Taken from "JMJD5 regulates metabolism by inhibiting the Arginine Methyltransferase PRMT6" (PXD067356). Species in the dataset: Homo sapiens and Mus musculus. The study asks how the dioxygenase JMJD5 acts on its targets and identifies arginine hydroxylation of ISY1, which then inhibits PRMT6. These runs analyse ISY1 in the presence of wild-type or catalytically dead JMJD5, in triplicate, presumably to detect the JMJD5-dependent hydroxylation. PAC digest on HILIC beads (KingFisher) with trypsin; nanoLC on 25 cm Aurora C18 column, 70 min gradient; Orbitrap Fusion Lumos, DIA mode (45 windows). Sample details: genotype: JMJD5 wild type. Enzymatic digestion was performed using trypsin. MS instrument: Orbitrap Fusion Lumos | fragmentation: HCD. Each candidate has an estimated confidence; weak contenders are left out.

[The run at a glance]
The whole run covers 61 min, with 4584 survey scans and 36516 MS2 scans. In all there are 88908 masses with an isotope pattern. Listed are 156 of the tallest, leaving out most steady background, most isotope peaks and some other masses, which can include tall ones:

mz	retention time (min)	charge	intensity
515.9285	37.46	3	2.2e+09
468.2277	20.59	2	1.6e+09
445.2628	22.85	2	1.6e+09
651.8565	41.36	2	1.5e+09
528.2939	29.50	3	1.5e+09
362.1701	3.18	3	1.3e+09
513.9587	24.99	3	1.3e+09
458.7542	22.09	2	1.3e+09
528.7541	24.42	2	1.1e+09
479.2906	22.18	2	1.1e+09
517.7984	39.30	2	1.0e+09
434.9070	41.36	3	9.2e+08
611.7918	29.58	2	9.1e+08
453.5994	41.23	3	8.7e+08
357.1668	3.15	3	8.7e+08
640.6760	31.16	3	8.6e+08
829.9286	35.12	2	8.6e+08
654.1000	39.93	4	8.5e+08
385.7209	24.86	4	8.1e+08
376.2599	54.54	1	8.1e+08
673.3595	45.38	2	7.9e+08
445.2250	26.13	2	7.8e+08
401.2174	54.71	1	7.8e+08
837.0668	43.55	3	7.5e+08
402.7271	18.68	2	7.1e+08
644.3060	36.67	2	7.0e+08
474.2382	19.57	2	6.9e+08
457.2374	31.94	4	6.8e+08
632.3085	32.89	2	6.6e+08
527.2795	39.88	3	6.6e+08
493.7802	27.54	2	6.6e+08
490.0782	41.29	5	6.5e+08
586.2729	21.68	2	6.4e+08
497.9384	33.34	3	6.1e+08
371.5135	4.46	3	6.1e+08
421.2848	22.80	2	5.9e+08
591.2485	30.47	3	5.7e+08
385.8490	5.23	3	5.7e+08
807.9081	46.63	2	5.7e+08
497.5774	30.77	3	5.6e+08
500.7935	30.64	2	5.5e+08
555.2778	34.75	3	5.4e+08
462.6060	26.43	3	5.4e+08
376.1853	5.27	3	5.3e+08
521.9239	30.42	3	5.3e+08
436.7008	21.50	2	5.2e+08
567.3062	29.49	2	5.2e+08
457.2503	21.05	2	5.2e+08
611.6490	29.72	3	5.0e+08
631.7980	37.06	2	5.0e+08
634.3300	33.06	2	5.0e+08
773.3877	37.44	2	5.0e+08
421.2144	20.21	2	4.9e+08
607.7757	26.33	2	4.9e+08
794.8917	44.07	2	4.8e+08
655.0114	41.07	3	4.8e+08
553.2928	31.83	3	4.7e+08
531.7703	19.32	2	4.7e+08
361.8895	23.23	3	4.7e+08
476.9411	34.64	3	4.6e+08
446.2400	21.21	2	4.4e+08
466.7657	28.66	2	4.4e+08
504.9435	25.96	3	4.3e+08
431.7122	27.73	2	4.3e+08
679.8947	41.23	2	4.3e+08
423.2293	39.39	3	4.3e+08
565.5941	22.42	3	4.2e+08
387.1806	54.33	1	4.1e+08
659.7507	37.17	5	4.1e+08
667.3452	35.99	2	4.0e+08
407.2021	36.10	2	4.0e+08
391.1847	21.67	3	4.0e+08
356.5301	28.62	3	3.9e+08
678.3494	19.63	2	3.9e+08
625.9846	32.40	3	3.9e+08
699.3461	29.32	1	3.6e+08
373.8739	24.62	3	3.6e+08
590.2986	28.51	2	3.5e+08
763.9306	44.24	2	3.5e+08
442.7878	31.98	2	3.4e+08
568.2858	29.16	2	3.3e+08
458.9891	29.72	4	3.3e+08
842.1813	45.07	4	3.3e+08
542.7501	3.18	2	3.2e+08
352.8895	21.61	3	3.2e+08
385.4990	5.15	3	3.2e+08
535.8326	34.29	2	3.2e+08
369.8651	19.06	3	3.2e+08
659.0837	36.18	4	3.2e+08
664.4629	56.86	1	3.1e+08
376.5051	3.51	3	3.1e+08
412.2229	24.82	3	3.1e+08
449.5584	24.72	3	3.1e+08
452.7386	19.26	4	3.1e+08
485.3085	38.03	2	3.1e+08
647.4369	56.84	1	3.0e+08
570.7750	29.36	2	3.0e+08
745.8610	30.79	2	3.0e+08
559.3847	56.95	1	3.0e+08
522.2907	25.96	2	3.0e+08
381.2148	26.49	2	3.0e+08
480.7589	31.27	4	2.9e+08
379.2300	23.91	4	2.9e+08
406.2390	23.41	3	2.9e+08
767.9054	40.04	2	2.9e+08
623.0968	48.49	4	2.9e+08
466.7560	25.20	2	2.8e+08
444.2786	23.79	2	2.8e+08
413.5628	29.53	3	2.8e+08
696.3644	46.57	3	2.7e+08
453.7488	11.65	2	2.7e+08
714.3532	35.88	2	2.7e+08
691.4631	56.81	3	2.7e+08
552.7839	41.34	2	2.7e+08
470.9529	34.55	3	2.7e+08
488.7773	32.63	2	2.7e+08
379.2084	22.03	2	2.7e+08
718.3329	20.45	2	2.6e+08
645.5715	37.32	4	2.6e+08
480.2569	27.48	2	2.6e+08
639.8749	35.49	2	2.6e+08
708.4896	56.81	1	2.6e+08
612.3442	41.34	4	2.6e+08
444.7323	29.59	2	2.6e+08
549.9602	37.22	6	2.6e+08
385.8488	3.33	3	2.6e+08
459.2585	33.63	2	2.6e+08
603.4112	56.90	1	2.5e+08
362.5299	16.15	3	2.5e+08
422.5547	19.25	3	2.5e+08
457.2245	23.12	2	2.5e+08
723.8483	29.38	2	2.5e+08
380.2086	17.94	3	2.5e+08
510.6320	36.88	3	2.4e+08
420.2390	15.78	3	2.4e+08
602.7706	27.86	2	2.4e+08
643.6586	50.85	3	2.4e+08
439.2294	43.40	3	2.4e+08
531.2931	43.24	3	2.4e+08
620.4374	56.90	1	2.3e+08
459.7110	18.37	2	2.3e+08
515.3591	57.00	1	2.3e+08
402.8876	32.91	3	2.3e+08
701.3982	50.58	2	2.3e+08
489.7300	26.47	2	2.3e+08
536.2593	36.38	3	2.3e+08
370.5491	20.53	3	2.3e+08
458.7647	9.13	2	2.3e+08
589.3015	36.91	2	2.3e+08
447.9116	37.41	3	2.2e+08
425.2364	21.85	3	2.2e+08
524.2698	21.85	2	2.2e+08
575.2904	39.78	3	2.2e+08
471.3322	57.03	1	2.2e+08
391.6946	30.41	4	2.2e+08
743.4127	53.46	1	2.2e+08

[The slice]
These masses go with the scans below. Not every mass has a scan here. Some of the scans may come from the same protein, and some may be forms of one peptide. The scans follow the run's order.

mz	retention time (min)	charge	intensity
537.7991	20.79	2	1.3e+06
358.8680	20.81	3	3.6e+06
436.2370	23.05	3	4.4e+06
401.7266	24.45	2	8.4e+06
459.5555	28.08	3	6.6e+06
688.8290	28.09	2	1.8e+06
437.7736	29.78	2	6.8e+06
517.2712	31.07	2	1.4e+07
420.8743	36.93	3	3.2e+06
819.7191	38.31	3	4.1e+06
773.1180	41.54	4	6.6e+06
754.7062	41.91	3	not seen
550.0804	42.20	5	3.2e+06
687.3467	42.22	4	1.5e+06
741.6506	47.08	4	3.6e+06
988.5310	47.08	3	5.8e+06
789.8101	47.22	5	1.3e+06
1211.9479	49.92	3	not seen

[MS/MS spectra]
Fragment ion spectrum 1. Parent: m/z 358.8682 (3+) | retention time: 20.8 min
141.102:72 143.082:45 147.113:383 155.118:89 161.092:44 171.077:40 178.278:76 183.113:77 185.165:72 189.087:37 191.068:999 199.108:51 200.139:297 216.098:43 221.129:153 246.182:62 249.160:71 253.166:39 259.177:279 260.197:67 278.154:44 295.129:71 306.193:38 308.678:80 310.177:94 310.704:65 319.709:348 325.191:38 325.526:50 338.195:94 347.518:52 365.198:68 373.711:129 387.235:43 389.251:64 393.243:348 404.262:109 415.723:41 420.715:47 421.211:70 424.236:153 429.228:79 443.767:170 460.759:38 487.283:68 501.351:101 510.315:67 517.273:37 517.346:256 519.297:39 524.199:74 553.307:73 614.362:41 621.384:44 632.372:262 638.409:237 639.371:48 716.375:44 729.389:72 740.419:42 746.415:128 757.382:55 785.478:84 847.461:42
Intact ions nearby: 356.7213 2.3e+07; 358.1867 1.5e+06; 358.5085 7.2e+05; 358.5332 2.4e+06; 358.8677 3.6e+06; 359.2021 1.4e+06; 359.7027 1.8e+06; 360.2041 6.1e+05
Explained peaks: y1 at 147.11; a2 at 200.14; y4++ at 259.18; y6-NH3++ at 365.20; y6++ at 373.71; y3-NH3 at 387.24; y3 at 404.26; y7-NH3++ at 415.72; y7++ at 424.24; y4 at 517.35; y5-H2O at 614.36; y5 at 632.37; y6-NH3 at 729.39; y6 at 746.42; y7 at 847.46
Call: NITNDIRTK 0.99
Source protein: General transcription factor 3C polypeptide 1 (GTF3C1, Q12789)

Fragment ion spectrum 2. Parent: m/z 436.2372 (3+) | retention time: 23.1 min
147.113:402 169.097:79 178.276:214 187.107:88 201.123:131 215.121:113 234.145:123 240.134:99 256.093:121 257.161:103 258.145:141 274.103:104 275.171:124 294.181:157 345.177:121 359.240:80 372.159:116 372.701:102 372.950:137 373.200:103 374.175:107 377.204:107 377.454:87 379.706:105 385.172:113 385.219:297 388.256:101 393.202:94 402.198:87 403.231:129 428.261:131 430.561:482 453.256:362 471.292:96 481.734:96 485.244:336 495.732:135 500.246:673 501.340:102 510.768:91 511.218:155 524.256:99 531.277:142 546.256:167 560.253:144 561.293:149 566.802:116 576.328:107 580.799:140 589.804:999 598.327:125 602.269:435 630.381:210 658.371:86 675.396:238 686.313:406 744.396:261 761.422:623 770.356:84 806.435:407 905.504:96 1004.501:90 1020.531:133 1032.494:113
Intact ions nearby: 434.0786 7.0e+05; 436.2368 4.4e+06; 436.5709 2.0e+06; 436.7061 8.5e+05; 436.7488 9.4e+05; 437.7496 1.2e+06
Explained peaks: y1 at 147.11; b2-NH3 at 169.10; internal GTD-H2O at 256.09; internal GTD at 274.10; b4-NH3 at 385.17; b4 at 402.20; precursor-NH3+++ at 430.56; y7++ at 453.26; y8++ at 510.77; b9++ at 524.26; y9++ at 561.29; y4 at 576.33; b10++ at 580.80; y10++ at 589.80; y5-NH3 at 658.37; y5 at 675.40; y6 at 806.44; y7 at 905.50; y8 at 1020.53
Call: KGTDVMVRC[Carbamidomethyl]LK 0.99
Source protein: General transcription factor 3C polypeptide 1 (GTF3C1, Q12789)

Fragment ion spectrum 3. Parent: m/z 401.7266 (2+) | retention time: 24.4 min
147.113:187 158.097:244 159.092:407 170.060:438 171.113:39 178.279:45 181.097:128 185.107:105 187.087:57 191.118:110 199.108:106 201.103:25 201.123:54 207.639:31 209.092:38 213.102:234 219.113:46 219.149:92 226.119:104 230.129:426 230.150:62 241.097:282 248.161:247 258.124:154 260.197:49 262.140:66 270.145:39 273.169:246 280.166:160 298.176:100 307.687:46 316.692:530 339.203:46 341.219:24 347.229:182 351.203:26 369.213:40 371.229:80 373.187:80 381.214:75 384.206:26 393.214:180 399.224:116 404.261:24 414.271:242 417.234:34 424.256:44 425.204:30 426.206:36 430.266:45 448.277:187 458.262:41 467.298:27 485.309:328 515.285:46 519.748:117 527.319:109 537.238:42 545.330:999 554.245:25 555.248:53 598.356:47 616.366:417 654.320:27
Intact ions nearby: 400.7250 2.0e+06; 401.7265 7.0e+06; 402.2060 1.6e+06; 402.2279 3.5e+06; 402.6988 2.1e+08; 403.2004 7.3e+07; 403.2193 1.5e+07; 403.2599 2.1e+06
Explained peaks: y1 at 147.11; W immonium at 159.09; internal PT-CO at 171.11; internal PT-H2O at 181.10; internal PT at 199.11; internal TV at 201.12; a2 at 230.13; y2-H2O at 230.15; y2 at 248.16; b2 at 258.12; internal APT at 270.15; y5++ at 273.17; internal PTV-H2O at 280.17; internal PTV at 298.18; y3 at 347.23; internal APTV at 369.21; precursor-NH3++ at 393.21; internal PTVT at 399.22; y4-H2O at 430.27; y4 at 448.28; y5-H2O at 527.32; y5 at 545.33; y6-H2O at 598.36; y6 at 616.37
Call: WAPTVTK 0.99
Source protein: Phosphatidylinositol 4-kinase alpha (PI4KA, P42356)

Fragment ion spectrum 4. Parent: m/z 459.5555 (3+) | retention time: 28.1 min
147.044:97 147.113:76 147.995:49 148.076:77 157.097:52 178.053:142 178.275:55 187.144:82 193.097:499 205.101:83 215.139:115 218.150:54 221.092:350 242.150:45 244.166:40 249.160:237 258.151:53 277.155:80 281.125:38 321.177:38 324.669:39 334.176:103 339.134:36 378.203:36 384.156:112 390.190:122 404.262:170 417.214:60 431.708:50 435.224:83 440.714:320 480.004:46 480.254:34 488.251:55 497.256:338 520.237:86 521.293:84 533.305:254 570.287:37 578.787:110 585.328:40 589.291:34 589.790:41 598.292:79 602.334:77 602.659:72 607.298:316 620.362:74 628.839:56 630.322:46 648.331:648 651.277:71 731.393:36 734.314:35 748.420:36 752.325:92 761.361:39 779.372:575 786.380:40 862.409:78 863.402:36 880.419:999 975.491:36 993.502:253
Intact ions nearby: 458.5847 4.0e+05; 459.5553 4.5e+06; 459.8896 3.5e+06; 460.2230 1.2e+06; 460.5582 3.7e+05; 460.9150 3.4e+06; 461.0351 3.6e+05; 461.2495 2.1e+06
Explained peaks: y1 at 147.11; internal LT-CO at 187.14; a2 at 193.10; internal LT at 215.14; b2 at 221.09; internal YL-CO at 249.16; y4-H2O++ at 258.15; internal YL at 277.16; y5++ at 324.67; internal GYL at 334.18; internal YLT at 378.20; b3 at 384.16; y6++ at 390.19; y3 at 404.26; y7-H2O++ at 431.71; internal GYLT at 435.22; y7++ at 440.71; y8-H2O++ at 488.25; y8++ at 497.26; y4 at 533.31; y9++ at 578.79; b5 at 598.29; y10++ at 607.30; y5-H2O at 630.32; y5 at 648.33; y6-H2O at 761.36; y6 at 779.37; y7-H2O at 862.41; y7 at 880.42; y8-H2O at 975.49; y8 at 993.50
Call: YGYLTMDETRK 0.99
Source protein: SCL-interrupting locus protein (STIL, Q15468)

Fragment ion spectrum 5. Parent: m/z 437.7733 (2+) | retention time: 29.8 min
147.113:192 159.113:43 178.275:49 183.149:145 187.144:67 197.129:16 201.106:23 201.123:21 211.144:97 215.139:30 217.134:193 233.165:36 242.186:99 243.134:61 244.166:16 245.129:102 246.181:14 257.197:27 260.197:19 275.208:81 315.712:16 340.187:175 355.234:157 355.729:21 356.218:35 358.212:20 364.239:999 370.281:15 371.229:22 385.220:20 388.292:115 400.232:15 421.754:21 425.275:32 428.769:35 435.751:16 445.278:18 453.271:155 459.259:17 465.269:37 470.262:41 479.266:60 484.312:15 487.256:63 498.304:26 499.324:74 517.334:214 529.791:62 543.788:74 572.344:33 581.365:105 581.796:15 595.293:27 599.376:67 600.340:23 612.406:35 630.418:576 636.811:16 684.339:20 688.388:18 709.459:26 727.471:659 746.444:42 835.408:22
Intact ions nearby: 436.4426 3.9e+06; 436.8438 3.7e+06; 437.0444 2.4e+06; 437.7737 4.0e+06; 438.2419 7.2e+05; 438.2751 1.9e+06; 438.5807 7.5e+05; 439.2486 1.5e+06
Explained peaks: y1 at 147.11; internal PL-CO at 183.15; internal PL at 211.14; internal LE-CO at 215.14; a2 at 217.13; internal LK at 242.19; internal LE at 243.13; b2 at 245.13; y2-H2O at 257.20; y2 at 275.21; y5++ at 315.71; internal PLE at 340.19; y6-H2O++ at 355.23; y6-NH3++ at 355.73; internal LEL at 356.22; b3 at 358.21; y6++ at 364.24; y3-H2O at 370.28; internal ELK at 371.23; y3 at 388.29; precursor-H2O++ at 428.77; internal PLEL at 453.27; a4 at 459.26; internal LELK at 484.31; b4 at 487.26; y4-H2O at 499.32; y4 at 517.33; a5 at 572.34; internal PLELK at 581.37; b5 at 600.34; y5-H2O at 612.41; y5 at 630.42; y6-H2O at 709.46; y6 at 727.47
Call: FPLELKK 0.98
Source protein: LIM and senescent cell antigen-like-containing domain protein 1 (LIMS1, P48059) (or a close relative)

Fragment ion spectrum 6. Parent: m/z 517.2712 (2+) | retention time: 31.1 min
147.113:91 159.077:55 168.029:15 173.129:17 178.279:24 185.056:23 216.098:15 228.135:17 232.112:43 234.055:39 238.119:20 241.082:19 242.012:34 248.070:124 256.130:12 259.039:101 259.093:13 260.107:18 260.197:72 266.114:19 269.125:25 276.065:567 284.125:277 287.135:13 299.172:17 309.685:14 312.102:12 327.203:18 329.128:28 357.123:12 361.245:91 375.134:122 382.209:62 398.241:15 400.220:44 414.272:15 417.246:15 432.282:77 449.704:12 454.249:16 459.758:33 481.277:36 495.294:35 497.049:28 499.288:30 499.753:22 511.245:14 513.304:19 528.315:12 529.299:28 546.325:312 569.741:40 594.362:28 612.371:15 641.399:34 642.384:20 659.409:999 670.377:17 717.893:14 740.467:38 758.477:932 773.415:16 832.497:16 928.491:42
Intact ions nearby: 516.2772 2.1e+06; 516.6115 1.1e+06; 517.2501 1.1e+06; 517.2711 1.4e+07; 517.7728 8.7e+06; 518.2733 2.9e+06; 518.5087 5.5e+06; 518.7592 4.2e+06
Explained peaks: y1 at 147.11; internal LN at 228.14; internal C[Carbamidomethyl]V-CO at 232.11; a2 at 248.07; internal C[Carbamidomethyl]V at 260.11; y2 at 260.20; internal NAT-H2O at 269.13; b2 at 276.07; internal NAT at 287.14; internal LNA at 299.17; internal VLN at 327.20; b3-H2O at 357.12; y3 at 361.25; b3 at 375.13; internal VLNA at 398.24; internal LNAT at 400.22; y4-H2O at 414.27; y4 at 432.28; y8++ at 459.76; y5-H2O at 528.32; y5-NH3 at 529.30; y5 at 546.33; y6-H2O at 641.40; y6-NH3 at 642.38; y6 at 659.41; y7-H2O at 740.47; y7 at 758.48
Call: DC[Carbamidomethyl]VLNATLK 0.99
Source protein: SCL-interrupting locus protein (STIL, Q15468)

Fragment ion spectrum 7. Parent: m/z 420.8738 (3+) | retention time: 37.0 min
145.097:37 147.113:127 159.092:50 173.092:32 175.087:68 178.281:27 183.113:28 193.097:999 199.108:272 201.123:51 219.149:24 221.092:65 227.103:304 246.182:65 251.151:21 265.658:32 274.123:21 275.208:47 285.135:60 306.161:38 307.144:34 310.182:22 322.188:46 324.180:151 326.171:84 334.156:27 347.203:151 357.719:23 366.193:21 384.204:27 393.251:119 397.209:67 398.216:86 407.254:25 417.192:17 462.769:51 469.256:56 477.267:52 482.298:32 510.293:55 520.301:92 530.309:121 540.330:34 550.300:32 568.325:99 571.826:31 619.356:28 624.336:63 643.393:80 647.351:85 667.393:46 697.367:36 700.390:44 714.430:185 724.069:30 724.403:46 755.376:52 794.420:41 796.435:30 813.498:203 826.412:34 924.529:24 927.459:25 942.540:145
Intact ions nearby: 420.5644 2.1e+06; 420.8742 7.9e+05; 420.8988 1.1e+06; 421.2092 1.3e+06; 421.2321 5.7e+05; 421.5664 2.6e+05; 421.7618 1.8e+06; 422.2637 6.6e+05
Explained peaks: y1 at 147.11; W immonium at 159.09; y2 at 275.21; a2 at 306.16; b2 at 334.16; b3-H2O at 417.19; y4 at 477.27; y5 at 624.34; y6 at 755.38; y7 at 826.41; y8 at 927.46
Call: FWTAMFSDKK 0.90
Source protein: Phosphatidylinositol 4-kinase alpha (PI4KA, P42356) (or a close relative)

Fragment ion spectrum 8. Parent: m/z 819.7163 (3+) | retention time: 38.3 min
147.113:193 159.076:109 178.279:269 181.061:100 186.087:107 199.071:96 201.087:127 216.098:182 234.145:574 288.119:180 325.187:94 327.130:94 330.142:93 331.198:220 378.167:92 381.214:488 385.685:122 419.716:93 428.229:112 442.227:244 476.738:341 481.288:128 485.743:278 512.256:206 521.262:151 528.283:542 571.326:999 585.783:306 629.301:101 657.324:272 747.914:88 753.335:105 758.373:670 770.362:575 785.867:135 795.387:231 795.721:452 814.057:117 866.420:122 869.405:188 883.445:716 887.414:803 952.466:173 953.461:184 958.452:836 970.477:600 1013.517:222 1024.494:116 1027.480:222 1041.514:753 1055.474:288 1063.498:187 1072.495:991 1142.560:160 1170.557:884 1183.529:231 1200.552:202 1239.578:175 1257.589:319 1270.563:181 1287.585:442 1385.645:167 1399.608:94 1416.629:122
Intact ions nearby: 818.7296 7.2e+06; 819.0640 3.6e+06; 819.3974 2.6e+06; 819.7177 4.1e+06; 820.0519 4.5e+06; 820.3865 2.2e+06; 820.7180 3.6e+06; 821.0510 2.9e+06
Explained peaks: y1 at 147.11; internal SA at 159.08; internal NA at 186.09; internal AE at 201.09; internal SQ at 216.10; y2 at 234.15; internal SAE at 288.12; b3 at 325.19; internal SQN at 330.14; internal TEF at 378.17; y3 at 381.21; b6++ at 385.69; b7++ at 442.23; b8-H2O++ at 476.74; b4 at 481.29; b8++ at 485.74; b9-H2O++ at 512.26; b9++ at 521.26; y4 at 528.28; b10++ at 585.78; b11++ at 629.30; y5 at 657.32; b6-NH3 at 753.34; y6 at 758.37; b6 at 770.36; b14++ at 785.87; b7-NH3 at 866.42; y7-H2O at 869.41; b7 at 883.45; y7 at 887.41; b8-H2O at 952.47; b8-H2O isotope at 953.46; y8 at 958.45; b8 at 970.48; a9 at 1013.52; b9-NH3 at 1024.49; b9 at 1041.51; y9-NH3 at 1055.47; y9 at 1072.50; a10 at 1142.56; b10 at 1170.56; y10-NH3 at 1183.53; y10 at 1200.55; b11-H2O at 1239.58; b11 at 1257.59; y11-NH3 at 1270.56; y11 at 1287.59; b12 at 1385.65; y12-NH3 at 1399.61; y12 at 1416.63
Call: NPIRC[Carbamidomethyl]ELSAESQNAETEFFSK 0.99
Source protein: SCL-interrupting locus protein (STIL, Q15468)

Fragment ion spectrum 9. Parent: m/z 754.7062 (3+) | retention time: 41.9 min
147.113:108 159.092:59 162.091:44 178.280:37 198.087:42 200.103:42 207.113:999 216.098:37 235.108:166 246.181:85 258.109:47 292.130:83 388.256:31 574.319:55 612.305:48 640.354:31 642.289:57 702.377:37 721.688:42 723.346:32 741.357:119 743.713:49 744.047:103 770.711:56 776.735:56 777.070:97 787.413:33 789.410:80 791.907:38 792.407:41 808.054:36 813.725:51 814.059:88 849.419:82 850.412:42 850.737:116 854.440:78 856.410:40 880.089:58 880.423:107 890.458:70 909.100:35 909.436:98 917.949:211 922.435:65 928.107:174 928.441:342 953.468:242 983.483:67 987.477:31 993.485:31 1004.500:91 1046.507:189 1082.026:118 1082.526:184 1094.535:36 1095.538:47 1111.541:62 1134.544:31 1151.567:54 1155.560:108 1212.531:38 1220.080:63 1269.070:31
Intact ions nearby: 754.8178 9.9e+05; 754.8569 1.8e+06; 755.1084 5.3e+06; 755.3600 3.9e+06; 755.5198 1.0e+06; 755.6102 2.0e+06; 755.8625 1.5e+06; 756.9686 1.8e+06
Explained peaks: y1 at 147.11; y3 at 388.26; y5 at 574.32; b5 at 642.29; y6 at 702.38; b6-H2O at 723.35; b6 at 741.36; y7 at 789.41; b7 at 854.44; y8 at 890.46; b8 at 983.48; y9-NH3 at 987.48; y9 at 1004.50; b9 at 1111.54; y10-NH3 at 1134.54; y10 at 1151.57
Call: EIHDFVLEQFNTSQGELQK 0.99
Source protein: Phosphatidylinositol 4-kinase alpha (PI4KA, P42356)

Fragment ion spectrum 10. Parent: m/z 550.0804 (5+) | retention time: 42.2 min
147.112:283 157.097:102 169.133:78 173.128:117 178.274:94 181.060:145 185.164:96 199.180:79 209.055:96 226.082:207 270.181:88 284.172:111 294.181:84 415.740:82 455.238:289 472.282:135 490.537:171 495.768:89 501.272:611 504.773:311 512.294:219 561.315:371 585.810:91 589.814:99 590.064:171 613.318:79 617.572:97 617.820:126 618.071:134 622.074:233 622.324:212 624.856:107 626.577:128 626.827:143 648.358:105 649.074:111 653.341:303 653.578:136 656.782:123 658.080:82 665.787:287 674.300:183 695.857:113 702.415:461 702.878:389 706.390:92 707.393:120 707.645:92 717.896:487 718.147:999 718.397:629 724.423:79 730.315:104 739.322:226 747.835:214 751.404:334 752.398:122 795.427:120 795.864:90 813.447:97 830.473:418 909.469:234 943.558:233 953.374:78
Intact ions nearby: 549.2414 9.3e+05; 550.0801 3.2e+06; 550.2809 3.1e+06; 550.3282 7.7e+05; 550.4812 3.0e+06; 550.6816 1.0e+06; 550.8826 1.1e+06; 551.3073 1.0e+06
Explained peaks: y1 at 147.11; b2-H2O at 226.08; y2 at 284.17; y7++ at 455.24; y8++ at 504.77; y9++ at 561.32; y5 at 648.36; b11-H2O++ at 674.30; b12-H2O++ at 747.84; y6 at 795.43; y7 at 909.47
Call: ENEEELERHAQFLLVNFNHIHK 0.90
Source protein: Phosphatidylinositol 4-kinase alpha (PI4KA, P42356)

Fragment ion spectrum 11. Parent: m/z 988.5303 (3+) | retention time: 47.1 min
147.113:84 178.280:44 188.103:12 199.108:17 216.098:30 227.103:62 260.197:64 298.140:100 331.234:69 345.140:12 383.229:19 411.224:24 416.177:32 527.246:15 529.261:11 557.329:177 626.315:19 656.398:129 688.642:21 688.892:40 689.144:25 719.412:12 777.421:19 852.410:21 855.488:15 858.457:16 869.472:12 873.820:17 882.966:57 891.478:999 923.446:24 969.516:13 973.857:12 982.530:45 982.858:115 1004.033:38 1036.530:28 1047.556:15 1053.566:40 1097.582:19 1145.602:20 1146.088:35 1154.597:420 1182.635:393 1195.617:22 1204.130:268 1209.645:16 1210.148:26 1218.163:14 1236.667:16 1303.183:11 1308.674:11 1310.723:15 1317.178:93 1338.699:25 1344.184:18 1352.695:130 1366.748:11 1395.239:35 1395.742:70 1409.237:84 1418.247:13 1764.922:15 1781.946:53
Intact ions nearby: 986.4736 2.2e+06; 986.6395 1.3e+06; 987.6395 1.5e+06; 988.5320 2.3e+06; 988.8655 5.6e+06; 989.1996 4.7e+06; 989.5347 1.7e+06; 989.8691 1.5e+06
Explained peaks: y1 at 147.11; a2 at 188.10; internal PE-CO at 199.11; b2 at 216.10; internal PE at 227.10; y2 at 260.20; internal PEA at 298.14; y3 at 331.23; b3 at 345.14; internal PEAI at 411.22; b4 at 416.18; internal PGAVSD at 527.25; b5 at 529.26; y5 at 557.33; y6 at 656.40; b14++ at 777.42; y8 at 858.46; y25+++ at 873.82; b16-NH3++ at 882.97; b16++ at 891.48; precursor-H2O+++ at 982.53; precursor-NH3+++ at 982.86; b19++ at 1004.03; b20++ at 1053.57; b22-H2O++ at 1145.60; b22-NH3++ at 1146.09; b22++ at 1154.60; y12 at 1182.64; b23-NH3++ at 1195.62; b23++ at 1204.13; y23-NH3++ at 1209.65; y23-NH3++ isotope at 1210.15; y23++ at 1218.16; b25-NH3++ at 1308.67; b25++ at 1317.18; b26-NH3++ at 1344.18; b26++ at 1352.70; b27++ at 1409.24; b16-NH3 at 1764.92; b16 at 1781.95
Call: NTEAIGNEVTRLVRLDPGAVSDVPEAIK 0.90
Source protein: Phosphatidylinositol 4-kinase alpha (PI4KA, P42356)

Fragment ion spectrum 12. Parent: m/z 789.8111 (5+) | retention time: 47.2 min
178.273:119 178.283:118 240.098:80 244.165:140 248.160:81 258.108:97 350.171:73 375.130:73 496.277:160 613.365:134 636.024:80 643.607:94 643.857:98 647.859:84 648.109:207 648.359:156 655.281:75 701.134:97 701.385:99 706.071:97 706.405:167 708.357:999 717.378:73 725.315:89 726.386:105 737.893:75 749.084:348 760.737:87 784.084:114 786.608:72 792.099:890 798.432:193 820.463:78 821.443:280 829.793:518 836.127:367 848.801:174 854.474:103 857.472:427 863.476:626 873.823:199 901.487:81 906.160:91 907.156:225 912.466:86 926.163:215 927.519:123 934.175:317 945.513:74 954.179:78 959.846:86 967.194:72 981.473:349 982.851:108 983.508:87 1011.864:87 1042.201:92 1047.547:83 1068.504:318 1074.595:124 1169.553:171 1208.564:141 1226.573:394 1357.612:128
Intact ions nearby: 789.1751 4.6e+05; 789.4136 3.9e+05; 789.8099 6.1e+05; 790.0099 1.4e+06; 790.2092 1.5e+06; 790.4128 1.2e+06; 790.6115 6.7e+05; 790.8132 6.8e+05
Explained peaks: y2 at 248.16; internal TFT at 350.17; y4 at 496.28; b17+++ at 636.02; b19+++ at 706.07; b19+++ isotope at 706.41; y6 at 708.36; b20+++ at 749.08; b21+++ at 792.10; y7 at 821.44; b22+++ at 829.79; b23+++ at 863.48; b24+++ at 907.16; b25+++ at 926.16; b26+++ at 959.85; y8 at 981.47; b28+++ at 1042.20; y9 at 1068.50; y10 at 1169.55; y11-H2O at 1208.56; y11 at 1226.57; y12 at 1357.61
Call: FQLRC[Carbamidomethyl]TPVPARLRPAAAPLEELTMGTSC[Carbamidomethyl]LPDTFTK 0.90
Source protein: General transcription factor 3C polypeptide 1 (GTF3C1, Q12789)

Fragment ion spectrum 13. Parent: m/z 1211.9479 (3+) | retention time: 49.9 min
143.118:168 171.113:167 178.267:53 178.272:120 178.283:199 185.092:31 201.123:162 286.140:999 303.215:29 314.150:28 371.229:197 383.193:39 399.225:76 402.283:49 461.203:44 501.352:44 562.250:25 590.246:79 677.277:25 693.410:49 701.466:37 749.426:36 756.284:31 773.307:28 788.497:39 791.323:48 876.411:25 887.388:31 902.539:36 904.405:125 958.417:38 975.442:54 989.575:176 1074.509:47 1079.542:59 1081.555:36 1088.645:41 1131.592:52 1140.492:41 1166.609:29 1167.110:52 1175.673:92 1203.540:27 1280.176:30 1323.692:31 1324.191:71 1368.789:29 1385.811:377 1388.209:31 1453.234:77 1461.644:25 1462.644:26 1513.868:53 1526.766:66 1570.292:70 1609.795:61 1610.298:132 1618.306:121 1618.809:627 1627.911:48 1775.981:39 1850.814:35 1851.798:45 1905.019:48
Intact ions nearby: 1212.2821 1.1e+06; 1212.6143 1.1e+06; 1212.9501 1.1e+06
Explained peaks: a2 at 143.12; b2 at 171.11; internal PS at 185.09; internal LS at 201.12; b3 at 286.14; y2 at 303.22; a4 at 371.23; b4 at 399.23; y3 at 402.28; internal PSFE at 461.20; y4 at 501.35; internal PSFEE at 590.25; internal PSFEES at 677.28; y13++ at 693.41; y6 at 701.47; y7 at 788.50; y8 at 902.54; y9 at 989.58; y19++ at 1081.56; y10 at 1088.65; y21++ at 1166.61; y21++ isotope at 1167.11; y11 at 1175.67; y23++ at 1280.18; y24++ at 1323.69; y24++ isotope at 1324.19; y13-NH3 at 1368.79; y13 at 1385.81; y25++ at 1388.21; y14 at 1513.87; y29-NH3++ at 1609.80; y29-NH3++ isotope at 1610.30; y29++ at 1618.31; y15 at 1627.91
Call: AVDIPSFEESNIAVEEEFNQPLSVSNSSLVVRK 0.99
Source protein: SCL-interrupting locus protein (STIL, Q15468)

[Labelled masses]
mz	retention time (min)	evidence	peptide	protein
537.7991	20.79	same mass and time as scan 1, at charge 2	NITNDIRTK	GTF3C1
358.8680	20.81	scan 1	NITNDIRTK	GTF3C1
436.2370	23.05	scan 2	KGTDVMVRC[Carbamidomethyl]LK	GTF3C1
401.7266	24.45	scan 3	WAPTVTK	PI4KA
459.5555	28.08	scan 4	YGYLTMDETRK	STIL
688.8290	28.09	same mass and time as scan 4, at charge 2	YGYLTMDETRK	STIL
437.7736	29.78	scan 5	FPLELKK	LIMS1 (or a close relative)
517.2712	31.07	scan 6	DC[Carbamidomethyl]VLNATLK	STIL
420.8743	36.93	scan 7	FWTAMFSDKK	PI4KA (or a close relative)
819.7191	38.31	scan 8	NPIRC[Carbamidomethyl]ELSAESQNAETEFFSK	STIL
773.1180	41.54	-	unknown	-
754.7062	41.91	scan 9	EIHDFVLEQFNTSQGELQK	PI4KA
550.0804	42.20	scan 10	ENEEELERHAQFLLVNFNHIHK	PI4KA
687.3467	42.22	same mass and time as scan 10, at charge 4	ENEEELERHAQFLLVNFNHIHK	PI4KA
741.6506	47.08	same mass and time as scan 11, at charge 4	NTEAIGNEVTRLVRLDPGAVSDVPEAIK	PI4KA
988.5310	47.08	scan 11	NTEAIGNEVTRLVRLDPGAVSDVPEAIK	PI4KA
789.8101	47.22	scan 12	FQLRC[Carbamidomethyl]TPVPARLRPAAAPLEELTMGTSC[Carbamidomethyl]LPDTFTK	GTF3C1
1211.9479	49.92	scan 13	AVDIPSFEESNIAVEEEFNQPLSVSNSSLVVRK	STIL

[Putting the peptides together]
- Scans 1, 2 and 12: 3 peptides of General transcription factor 3C polypeptide 1 (GTF3C1, Q12789). These scans cover residues 122-130, 324-334 and 1677-1711 of its 2109 residues.
- Scans 3, 7, 9, 10 and 11: 5 peptides of Phosphatidylinositol 4-kinase alpha (PI4KA, P42356). These scans cover residues 398-416, 959-980, 1071-1077, 1410-1419 and 1564-1591 of its 2102 residues. 1 of the peptides could also come from a close relative.
- Scans 4, 6, 8 and 13: 4 peptides of SCL-interrupting locus protein (STIL, Q15468). These scans cover residues 233-243, 349-369, 847-879 and 992-1000 of its 1287 residues.